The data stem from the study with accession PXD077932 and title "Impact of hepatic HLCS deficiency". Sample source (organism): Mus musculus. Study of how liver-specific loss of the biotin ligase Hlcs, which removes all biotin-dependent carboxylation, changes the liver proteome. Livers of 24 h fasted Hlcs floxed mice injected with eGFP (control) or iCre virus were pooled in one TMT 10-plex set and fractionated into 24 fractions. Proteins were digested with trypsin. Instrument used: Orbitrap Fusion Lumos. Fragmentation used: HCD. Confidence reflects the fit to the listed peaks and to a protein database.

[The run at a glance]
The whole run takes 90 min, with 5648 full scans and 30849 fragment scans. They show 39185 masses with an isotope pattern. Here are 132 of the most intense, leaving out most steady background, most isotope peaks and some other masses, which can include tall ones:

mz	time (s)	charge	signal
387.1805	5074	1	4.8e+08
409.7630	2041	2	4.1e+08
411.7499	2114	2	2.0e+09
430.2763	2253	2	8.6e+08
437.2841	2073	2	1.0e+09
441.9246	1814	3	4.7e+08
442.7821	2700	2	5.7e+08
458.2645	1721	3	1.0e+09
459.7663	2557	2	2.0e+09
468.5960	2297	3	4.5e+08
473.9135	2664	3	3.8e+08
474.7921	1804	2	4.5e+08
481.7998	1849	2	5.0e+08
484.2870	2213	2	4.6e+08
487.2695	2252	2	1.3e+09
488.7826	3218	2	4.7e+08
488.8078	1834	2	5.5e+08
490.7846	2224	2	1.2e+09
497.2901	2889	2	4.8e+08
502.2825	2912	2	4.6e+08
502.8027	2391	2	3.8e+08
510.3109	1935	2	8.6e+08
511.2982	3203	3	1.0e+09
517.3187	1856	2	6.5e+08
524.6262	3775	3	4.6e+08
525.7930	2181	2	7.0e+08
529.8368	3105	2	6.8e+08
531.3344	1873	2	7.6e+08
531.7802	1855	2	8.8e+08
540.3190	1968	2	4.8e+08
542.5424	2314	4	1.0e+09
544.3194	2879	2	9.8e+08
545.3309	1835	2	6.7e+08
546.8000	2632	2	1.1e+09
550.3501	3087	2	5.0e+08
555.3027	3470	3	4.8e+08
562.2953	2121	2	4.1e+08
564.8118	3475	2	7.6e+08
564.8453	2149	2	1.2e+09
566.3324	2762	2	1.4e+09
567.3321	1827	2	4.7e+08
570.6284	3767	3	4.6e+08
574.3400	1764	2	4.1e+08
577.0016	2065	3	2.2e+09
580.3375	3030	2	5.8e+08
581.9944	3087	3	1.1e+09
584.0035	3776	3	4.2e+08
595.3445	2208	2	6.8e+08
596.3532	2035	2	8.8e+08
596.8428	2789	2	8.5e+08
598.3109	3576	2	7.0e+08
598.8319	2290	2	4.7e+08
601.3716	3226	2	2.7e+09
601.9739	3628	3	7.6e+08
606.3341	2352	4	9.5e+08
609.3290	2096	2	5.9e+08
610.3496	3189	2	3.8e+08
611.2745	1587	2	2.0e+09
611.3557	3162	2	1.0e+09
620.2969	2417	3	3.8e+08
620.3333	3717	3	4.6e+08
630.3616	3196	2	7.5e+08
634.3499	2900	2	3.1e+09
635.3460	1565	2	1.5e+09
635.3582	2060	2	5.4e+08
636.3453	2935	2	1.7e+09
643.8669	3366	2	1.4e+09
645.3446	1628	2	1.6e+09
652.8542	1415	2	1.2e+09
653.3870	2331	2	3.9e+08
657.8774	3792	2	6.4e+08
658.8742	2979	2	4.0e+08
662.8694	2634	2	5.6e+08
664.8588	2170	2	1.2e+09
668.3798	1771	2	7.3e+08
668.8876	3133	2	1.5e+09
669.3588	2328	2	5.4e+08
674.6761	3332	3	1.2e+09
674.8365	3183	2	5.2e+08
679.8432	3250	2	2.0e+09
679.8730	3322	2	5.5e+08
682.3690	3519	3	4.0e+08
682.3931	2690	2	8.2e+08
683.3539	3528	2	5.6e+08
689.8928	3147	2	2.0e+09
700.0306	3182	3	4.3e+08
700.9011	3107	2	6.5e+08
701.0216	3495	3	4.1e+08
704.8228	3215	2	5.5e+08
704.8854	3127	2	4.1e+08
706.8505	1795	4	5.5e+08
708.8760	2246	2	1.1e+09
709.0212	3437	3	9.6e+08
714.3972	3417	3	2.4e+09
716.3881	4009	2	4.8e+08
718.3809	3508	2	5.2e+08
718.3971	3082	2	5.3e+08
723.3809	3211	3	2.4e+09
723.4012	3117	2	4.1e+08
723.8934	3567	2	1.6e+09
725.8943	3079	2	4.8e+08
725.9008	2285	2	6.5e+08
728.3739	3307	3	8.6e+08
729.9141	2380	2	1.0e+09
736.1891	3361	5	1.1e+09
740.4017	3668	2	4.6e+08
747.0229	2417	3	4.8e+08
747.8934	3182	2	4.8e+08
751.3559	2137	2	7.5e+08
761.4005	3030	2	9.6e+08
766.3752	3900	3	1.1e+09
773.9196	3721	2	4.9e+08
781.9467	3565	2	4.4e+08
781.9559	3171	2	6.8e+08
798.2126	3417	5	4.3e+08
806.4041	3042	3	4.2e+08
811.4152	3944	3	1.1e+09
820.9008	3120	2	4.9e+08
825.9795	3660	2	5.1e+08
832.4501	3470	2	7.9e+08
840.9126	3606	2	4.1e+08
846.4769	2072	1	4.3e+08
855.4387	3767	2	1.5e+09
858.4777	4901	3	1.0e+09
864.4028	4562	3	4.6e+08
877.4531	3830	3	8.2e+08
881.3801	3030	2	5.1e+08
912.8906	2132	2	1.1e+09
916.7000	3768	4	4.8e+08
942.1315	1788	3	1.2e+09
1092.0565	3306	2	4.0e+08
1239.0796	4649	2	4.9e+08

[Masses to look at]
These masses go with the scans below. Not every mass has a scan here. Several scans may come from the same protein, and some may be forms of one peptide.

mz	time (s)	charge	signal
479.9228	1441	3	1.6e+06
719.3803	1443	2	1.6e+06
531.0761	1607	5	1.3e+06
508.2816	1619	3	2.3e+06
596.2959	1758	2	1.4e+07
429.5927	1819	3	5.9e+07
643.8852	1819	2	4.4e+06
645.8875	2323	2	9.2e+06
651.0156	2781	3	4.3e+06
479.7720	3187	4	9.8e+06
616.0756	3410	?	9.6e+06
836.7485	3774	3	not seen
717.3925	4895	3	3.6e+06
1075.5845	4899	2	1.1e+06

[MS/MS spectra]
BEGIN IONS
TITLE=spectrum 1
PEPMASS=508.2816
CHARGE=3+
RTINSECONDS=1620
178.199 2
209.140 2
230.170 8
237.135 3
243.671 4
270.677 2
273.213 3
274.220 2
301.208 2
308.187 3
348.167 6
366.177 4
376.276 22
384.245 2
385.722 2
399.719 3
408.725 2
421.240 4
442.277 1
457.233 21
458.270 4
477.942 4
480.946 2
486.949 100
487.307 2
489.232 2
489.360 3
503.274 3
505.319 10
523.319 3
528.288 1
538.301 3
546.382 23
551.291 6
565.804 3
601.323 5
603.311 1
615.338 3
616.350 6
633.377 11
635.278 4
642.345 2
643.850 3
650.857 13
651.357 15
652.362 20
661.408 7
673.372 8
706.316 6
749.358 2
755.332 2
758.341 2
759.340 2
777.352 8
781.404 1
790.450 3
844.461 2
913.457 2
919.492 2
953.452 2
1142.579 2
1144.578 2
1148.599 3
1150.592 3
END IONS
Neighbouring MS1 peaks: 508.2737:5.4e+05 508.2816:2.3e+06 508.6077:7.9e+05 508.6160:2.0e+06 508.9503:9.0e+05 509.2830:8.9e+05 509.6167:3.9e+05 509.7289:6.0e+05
Call: unassigned

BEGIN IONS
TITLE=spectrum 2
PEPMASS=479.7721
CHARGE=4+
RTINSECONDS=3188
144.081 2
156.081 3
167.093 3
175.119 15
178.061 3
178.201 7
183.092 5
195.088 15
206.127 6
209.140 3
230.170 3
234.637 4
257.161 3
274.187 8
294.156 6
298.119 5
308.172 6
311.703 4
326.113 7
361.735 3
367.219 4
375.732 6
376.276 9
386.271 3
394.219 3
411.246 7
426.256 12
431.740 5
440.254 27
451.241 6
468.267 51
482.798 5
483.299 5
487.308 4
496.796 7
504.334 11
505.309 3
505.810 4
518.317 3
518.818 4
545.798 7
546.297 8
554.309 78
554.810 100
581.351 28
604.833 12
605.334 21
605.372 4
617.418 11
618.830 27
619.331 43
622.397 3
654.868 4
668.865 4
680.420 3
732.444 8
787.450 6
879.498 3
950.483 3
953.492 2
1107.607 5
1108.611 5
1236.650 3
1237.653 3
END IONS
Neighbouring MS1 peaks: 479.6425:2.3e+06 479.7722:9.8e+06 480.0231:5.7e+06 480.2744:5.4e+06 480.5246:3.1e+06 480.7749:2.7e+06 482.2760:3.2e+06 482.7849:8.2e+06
Call: (+229.16)-RVHQEIDEVIGHVR
How sure: 99%
Fragment ions:
ion	m/z
b7++ isotope	554.81
b7++	554.31
y4+	468.27
y5+	581.35
b5++	440.25
b8++	618.83
int(GH)	195.09
y1+	175.12
y2+	274.19
b4-H2O+	732.44
b7-NH3++ isotope	546.30
y3+	411.25
b7-NH3++	545.80
b6++	496.80
int(GHV)	294.16
y4-NH3+	451.24
y3++	206.13
b4++	375.73
int(IGH)	308.17
b7+ isotope	1108.61
b5-NH3++	431.74
b7+	1107.61
b3-NH3+	605.37
b3++	311.70
b4-NH3++	367.22
y4++	234.64
int(GH-CO)	167.09
tag ion	230.17
b3+	622.40
b8+ isotope	1237.65
b1+	386.27
b5+	879.50
y2-NH3+	257.16
y3-NH3+	394.22
y6+	680.42
b8+	1236.65

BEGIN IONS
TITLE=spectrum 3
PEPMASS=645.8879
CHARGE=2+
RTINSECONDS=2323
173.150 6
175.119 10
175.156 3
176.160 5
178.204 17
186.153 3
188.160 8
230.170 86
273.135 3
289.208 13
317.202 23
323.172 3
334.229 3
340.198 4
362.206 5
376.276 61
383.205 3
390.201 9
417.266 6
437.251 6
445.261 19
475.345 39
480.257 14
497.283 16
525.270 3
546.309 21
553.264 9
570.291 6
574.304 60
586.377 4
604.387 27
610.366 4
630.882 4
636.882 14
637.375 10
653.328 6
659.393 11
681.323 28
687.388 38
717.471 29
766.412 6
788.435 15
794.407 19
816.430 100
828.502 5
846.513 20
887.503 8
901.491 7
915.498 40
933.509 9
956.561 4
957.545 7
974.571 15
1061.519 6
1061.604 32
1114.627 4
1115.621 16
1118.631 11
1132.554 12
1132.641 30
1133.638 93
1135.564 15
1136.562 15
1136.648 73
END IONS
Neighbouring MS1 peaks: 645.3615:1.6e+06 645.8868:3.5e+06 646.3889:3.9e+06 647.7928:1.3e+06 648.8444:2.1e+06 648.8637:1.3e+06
Call: (+229.16)-SQELEVK(+229.16)
How sure: 99%
Fragment ions:
ion	m/z
b5+	816.43
tag ion	230.17
y1+	376.28
b3+	574.30
b6+	915.50
y2+	475.35
b4+	687.39
y4+	717.47
y3+	604.39
b1+	317.20
a3+	546.31
y5+	846.51
b2+	445.26
a5+	788.44
y6+	974.57
prec-H2O++	636.88
a1+	289.21
a4+	659.39
prec-NH3++	637.38
a6+	887.50
y6-NH3+	957.55
a2+	417.27
y5-H2O+	828.50
y3-H2O+	586.38
y6-H2O+	956.56

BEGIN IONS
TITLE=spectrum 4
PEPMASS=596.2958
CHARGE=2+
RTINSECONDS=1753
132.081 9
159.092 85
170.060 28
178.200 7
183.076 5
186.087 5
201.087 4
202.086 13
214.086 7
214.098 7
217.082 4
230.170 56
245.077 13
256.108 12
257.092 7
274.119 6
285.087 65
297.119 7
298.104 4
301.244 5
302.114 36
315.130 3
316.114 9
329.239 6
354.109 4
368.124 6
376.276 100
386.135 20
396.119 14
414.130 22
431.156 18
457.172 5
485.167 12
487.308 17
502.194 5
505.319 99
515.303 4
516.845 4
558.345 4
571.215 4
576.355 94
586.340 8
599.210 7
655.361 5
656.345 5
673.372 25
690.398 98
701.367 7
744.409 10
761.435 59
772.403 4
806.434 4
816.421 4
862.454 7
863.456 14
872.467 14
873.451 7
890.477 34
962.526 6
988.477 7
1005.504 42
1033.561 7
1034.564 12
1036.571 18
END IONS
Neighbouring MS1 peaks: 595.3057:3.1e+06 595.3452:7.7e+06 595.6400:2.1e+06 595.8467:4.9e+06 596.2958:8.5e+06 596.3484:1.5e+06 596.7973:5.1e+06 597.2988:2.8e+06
Call: WDEANAEK(+229.16)
How sure: 99%
Fragment ions:
ion	m/z
y1+	376.28
y2+	505.32
y4+	690.40
y3+	576.36
imm(W)	159.09
y5+	761.44
tag ion	230.17
y7+	1005.50
b2+	302.11
y6+	890.48
y4-NH3+	673.37
b3+	431.16
y2-H2O+	487.31
y6-H2O+	872.47
int(DE)	245.08
y5-NH3+	744.41
int(DEA)	316.11
int(EAN-H2O)	297.12
y6-NH3+	873.45
y7-NH3+	988.48
b5-NH3+	599.21
a2+	274.12
int(AN)	186.09
b4+	502.19
int(EA-H2O)	183.08
int(EA)	201.09
int(DE-CO)	217.08
int(DEA-H2O)	298.10
y3-H2O+	558.35
int(EAN)	315.13

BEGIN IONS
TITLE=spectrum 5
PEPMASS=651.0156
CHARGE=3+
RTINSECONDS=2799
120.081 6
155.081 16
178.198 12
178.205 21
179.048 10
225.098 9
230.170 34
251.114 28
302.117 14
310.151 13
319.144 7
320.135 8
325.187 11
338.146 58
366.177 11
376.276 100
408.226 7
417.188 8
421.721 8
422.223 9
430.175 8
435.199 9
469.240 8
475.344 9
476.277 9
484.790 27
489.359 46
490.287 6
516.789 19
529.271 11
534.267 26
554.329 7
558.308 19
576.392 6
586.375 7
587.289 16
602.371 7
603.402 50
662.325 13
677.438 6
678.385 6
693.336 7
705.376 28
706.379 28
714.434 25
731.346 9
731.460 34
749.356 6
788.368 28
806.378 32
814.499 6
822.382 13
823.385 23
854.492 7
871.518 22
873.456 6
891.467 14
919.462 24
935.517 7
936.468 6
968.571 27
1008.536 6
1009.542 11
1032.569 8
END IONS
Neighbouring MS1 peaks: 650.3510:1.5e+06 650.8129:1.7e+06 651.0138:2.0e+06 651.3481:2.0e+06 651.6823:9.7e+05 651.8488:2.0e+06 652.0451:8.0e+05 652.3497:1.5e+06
Call: (+42.01)-AHSPVQSGLPGM(+15.99)QNLK(+229.16)
How sure: 99%
Fragment ions:
ion	m/z
y1+	376.28
b3+	338.15
y3+	603.40
y2+	489.36
y4+	731.46
tag ion	230.17
b8+	806.38
b2+	251.11
y7-CH4SO+	968.57
y7-CH4SO++	484.79
b5+	534.27
y4-NH3+	714.43
b9+	919.46
y6-CH4SO+	871.52
y7++	516.79
int(PG)	155.08
int(PGM(+15.99))	302.12
a9+	891.47
b6+	662.33
a3+	310.15
int(PVQ)	325.19
b7-H2O++	366.18
b7-H2O+	731.35
b4+	435.20
int(HS)	225.10
b3-H2O+	320.14
int(PVQSG)	469.24
int(PGM(+15.99)Q)	430.18
y7+	1032.57
b4-H2O+	417.19
y6+	935.52
y3-NH3+	586.38
b7+	749.36
y5-CH4SO+	814.50
Probably co-isolated: (+229.16)-QAEFHVDESTTVK(+229.16), 3+, precursor 650.35. Ions: y2+ 475.34, b3+ 558.31, y3+ 576.39, y4+ 677.44, b4+ 705.38, y7+ 1008.54

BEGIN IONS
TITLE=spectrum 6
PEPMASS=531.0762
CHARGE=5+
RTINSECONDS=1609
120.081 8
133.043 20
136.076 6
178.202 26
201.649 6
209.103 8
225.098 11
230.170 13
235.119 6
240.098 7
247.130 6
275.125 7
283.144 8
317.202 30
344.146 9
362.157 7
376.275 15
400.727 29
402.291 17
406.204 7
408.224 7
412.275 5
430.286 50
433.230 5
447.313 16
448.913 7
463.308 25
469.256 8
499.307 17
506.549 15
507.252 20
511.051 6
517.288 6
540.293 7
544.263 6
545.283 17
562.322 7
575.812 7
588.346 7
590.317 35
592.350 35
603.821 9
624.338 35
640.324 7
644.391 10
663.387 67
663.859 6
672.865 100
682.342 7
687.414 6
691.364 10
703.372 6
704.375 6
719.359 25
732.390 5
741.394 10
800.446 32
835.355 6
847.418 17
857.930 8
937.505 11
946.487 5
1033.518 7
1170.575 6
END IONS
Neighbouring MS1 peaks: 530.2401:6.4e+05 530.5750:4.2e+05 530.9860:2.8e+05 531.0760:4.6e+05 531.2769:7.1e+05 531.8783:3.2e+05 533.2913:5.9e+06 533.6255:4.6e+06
Call: (+229.16)-SIC(+57.02)EQVSHHPPAAAHHAESK(+229.16)
How sure: 99%
Fragment ions:
ion	m/z
y11++	672.87
y4+	663.39
b2+	430.29
y10++	624.34
b3+	590.32
y3+	592.35
y5+	800.45
b1+	317.20
y5++	400.73
b4+	719.36
y2+	463.31
imm(C(cam))	133.04
b5+	847.42
a2+	402.29
int(PPAAAH)	545.28
y1+	376.28
tag ion	230.17
y6+	937.51
int(SH)	225.10
a4+	691.36
y12++	741.39
int(SHH-H2O)	344.15
int(AH)	209.10
y6++	469.26
b14++	857.93
y11+++	448.91
int(HH)	275.13
b7+	1033.52
y9++	575.81
int(PPAAA)	408.22
int(SHH)	362.16
a3+	562.32
y8++	540.29
y11-H2O++	663.86
int(HP)	235.12
b8+	1170.58
int(HH-CO)	247.13
b6+	946.49
b2-H2O+	412.28
y12-H2O++	732.39

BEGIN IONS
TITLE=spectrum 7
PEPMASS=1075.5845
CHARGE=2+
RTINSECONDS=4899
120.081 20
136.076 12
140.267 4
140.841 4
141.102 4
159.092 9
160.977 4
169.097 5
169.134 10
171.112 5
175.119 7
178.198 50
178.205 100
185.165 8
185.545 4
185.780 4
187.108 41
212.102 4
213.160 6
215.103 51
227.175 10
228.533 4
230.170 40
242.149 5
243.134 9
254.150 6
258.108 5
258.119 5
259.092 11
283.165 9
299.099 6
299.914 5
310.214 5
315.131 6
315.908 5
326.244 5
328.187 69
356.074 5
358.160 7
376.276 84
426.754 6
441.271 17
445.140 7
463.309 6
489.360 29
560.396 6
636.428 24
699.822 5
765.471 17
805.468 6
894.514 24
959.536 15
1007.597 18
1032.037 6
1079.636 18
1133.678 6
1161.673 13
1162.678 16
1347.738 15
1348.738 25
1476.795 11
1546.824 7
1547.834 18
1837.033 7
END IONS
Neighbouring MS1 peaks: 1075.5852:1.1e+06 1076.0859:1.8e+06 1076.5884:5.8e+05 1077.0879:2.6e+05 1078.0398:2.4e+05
Call: DVLLVAQGEM(+15.99)ALEEFLK(+229.16)
How sure: 99%
Fragment ions:
ion	m/z
y1+	376.28
b3+	328.19
b2+	215.10
a2+	187.11
tag ion	230.17
y2+	489.36
y5+	894.51
y3+	636.43
imm(F)	120.08
y6+	1007.60
y4+	765.47
b4+	441.27
y8-CH4SO+ isotope	1162.68
y15-H2O++	959.54
y10-CH4SO+	1347.74
y8-CH4SO+	1161.67
int(EE)	259.09
int(LL)	227.18
int(LE)	243.13
int(VL-CO)	185.17
y12-CH4SO+	1546.82
int(VL)	213.16
int(QGE)	315.13
int(VLL)	326.24
int(VA)	171.11

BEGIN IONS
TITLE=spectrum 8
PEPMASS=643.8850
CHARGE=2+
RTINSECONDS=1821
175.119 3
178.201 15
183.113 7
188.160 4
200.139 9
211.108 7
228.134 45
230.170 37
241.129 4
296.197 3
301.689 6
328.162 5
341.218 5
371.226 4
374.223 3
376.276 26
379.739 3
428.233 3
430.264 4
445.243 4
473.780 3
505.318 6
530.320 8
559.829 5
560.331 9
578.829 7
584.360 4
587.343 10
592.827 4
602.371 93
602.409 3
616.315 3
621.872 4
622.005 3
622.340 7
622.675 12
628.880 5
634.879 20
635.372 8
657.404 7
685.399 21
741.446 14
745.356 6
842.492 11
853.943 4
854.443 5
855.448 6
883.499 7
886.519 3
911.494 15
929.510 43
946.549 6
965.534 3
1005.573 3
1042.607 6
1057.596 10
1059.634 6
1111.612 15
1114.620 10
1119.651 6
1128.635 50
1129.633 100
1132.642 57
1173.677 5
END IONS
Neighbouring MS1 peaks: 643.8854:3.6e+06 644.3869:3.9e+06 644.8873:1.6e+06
Call: LNLSTRPEK(+229.16)
How sure: 99%
Fragment ions:
ion	m/z
y3+	602.37
b2+	228.13
tag ion	230.17
y1+	376.28
b6+	685.40
prec-H2O++	634.88
b8+	911.49
y4-NH3+	741.45
y5-NH3+	842.49
y8++	587.34
a2+	200.14
y7++	530.32
prec-NH3++	635.37
a8+	883.50
a6+	657.40
b2-NH3+	211.11
y8-NH3++	578.83
y6+	946.55
y7-NH3+	1042.61
y2+	505.32
y7+	1059.63
b3+	341.22
y8+	1173.68
y5++	430.26
y3-H2O+	584.36
y4-NH3++	371.23
y4++	379.74
y6++	473.78

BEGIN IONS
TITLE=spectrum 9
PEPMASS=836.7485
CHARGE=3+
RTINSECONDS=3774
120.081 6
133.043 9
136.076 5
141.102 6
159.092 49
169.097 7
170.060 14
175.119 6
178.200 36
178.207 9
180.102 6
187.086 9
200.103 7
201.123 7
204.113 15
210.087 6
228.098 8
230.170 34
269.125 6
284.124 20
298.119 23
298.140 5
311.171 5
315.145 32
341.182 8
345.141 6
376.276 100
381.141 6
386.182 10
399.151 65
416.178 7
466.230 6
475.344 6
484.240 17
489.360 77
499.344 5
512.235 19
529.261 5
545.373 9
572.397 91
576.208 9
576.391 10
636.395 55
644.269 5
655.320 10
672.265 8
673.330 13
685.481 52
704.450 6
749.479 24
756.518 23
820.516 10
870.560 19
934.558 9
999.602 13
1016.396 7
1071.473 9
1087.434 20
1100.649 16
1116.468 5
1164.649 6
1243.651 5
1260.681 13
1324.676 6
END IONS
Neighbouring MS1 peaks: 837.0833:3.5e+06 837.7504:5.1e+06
Call: WQASSLPADDLC(+57.02)TENAIM(+15.99)LK(+229.16)
How sure: 99%
Fragment ions:
ion	m/z
y1+	376.28
y3-CH4SO+	572.40
y2+	489.36
int(PADD)	399.15
y3+	636.40
y4-CH4SO+	685.48
imm(W)	159.09
tag ion	230.17
b2+	315.15
y4+	749.48
y5-CH4SO+	756.52
b2-NH3+	298.12
int(PAD)	284.12
y6-CH4SO+	870.56
int(PADDL)	512.24
y8-CH4SO+	1100.65
y9-CH4SO+	1260.68
b6+	673.33
y7-CH4SO+	999.60
b6-H2O+	655.32
y5+	820.52
b3+	386.18
y6+	934.56
imm(C(cam))	133.04
b10+	1071.47
int(PADDLC(+57.02))	672.27
int(TENA)	416.18
y9+	1324.68
y8+	1164.65
int(TEN)	345.14

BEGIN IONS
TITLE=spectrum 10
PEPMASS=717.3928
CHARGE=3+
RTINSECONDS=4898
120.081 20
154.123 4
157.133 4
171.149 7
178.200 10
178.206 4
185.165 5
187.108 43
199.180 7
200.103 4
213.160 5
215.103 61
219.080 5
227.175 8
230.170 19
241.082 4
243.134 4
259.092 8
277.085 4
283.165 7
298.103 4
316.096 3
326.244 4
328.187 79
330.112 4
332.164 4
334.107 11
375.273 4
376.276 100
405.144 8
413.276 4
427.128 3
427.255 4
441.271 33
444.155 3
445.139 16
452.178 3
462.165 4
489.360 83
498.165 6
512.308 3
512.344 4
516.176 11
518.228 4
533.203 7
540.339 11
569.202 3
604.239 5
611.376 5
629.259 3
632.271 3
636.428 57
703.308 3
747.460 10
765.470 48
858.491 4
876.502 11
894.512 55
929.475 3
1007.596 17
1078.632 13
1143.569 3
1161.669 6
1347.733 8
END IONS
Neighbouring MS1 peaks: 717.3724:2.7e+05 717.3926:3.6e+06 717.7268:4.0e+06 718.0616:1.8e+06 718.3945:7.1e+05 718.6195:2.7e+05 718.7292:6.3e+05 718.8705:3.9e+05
Same neutral mass as scan 7, at another charge and at about the same time. Shared peaks include that scan's b3+, b4+, y1+, y2+, y3+, y4+, y5+ and y6+.
Call: DVLLVAQGEM(+15.99)ALEEFLK(+229.16)
How sure: 99%
Fragment ions:
ion	m/z
y1+	376.28
y2+	489.36
b3+	328.19
b2+	215.10
y3+	636.43
y5+	894.51
y4+	765.47
a2+	187.11
b4+	441.27
imm(F)	120.08
tag ion	230.17
y6+	1007.60
y7+	1078.63
y5-H2O+	876.50
int(GEM(+15.99))	334.11
b5+	540.34
y4-H2O+	747.46
y10-CH4SO+	1347.73
int(LL)	227.18
int(EE)	259.09
int(GEM(+15.99)A)	405.14
int(LL-CO)	199.18
y8-CH4SO+	1161.67
int(VL)	213.16
b6+	611.38
int(M(+15.99)A)	219.08
int(VL-CO)	185.17
int(EE-H2O)	241.08
int(VLL)	326.24
a4+	413.28
int(QGEM(+15.99))	462.17
int(AQ)	200.10
int(M(+15.99)AL)	332.16
int(LE)	243.13
int(EM(+15.99))	277.09
a5+	512.34
int(GEM(+15.99)-H2O)	316.10
b11+	1143.57

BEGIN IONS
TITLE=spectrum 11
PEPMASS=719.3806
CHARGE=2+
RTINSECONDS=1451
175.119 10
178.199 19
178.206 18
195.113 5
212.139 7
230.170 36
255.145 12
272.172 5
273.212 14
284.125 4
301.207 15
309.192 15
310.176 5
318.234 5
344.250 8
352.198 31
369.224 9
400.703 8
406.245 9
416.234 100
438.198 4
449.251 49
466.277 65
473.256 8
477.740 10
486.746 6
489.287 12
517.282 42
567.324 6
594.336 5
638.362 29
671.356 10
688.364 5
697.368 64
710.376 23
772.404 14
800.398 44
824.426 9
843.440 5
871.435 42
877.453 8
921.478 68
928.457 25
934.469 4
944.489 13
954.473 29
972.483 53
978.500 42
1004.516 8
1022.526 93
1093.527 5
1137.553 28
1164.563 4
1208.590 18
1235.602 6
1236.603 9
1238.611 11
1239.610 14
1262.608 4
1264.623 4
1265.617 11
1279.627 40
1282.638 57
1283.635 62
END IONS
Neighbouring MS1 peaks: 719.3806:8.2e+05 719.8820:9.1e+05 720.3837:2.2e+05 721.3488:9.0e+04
Call: (+229.16)-ADTPGEATPPPR
How sure: 99%
Fragment ions:
ion	m/z
b2+	416.23
y10+	1022.53
y9+	921.48
y4+	466.28
b8+	972.48
y4-NH3+	449.25
b6+	800.40
b3+	517.28
b7+	871.44
tag ion	230.17
y3-NH3+	352.20
b8-H2O+	954.47
y6+	638.36
y11+	1137.55
prec-H2O++	710.38
b1+	301.21
a6+	772.40
a1+	273.21
a8+	944.49
y2-NH3+	255.15
a3+	489.29
b5+	671.36
y1+	175.12
y3+	369.22
y8+	824.43
y10-H2O+	1004.52
y5+	567.32
int(PP)	195.11
a7+	843.44
y2+	272.17
int(PGE)	284.13

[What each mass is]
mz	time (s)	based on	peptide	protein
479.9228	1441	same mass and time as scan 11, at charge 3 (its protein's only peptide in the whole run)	(+229.16)-ADTPGEATPPPR	Mesd (rests on one peptide)
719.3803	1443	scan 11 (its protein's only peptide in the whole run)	(+229.16)-ADTPGEATPPPR	Mesd (rests on one peptide)
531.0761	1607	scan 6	(+229.16)-SIC(+57.02)EQVSHHPPAAAHHAESK(+229.16)	Osbp
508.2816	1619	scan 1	unknown	-
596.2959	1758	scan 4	WDEANAEK(+229.16)	Osbp
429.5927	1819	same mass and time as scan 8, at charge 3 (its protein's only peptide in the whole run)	LNLSTRPEK(+229.16)	Tars1 (rests on one peptide)
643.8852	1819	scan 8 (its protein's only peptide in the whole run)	LNLSTRPEK(+229.16)	Tars1 (rests on one peptide)
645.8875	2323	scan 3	(+229.16)-SQELEVK(+229.16)	Dync1h1
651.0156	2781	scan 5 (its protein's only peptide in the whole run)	(+42.01)-AHSPVQSGLPGM(+15.99)QNLK(+229.16)	Stk24 (rests on one peptide)
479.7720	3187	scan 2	(+229.16)-RVHQEIDEVIGHVR	Cyp2d26
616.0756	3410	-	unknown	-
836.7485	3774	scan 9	WQASSLPADDLC(+57.02)TENAIM(+15.99)LK(+229.16)	Dync1h1
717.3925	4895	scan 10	DVLLVAQGEM(+15.99)ALEEFLK(+229.16)	Dync1h1
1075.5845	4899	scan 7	DVLLVAQGEM(+15.99)ALEEFLK(+229.16)	Dync1h1

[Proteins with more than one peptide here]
- Scans 3, 7, 9 and 10: 3 peptides of Cytoplasmic dynein 1 heavy chain 1 (Dync1h1, Q9JHU4). These scans cover residues 1446-1462, 3224-3230 and 3560-3579 of its 4644 residues.
- Scans 4 and 6: 2 peptides of Oxysterol-binding protein 1 (Osbp, Q3B7Z2). These scans cover residues 513-532 and 727-734 of its 805 residues.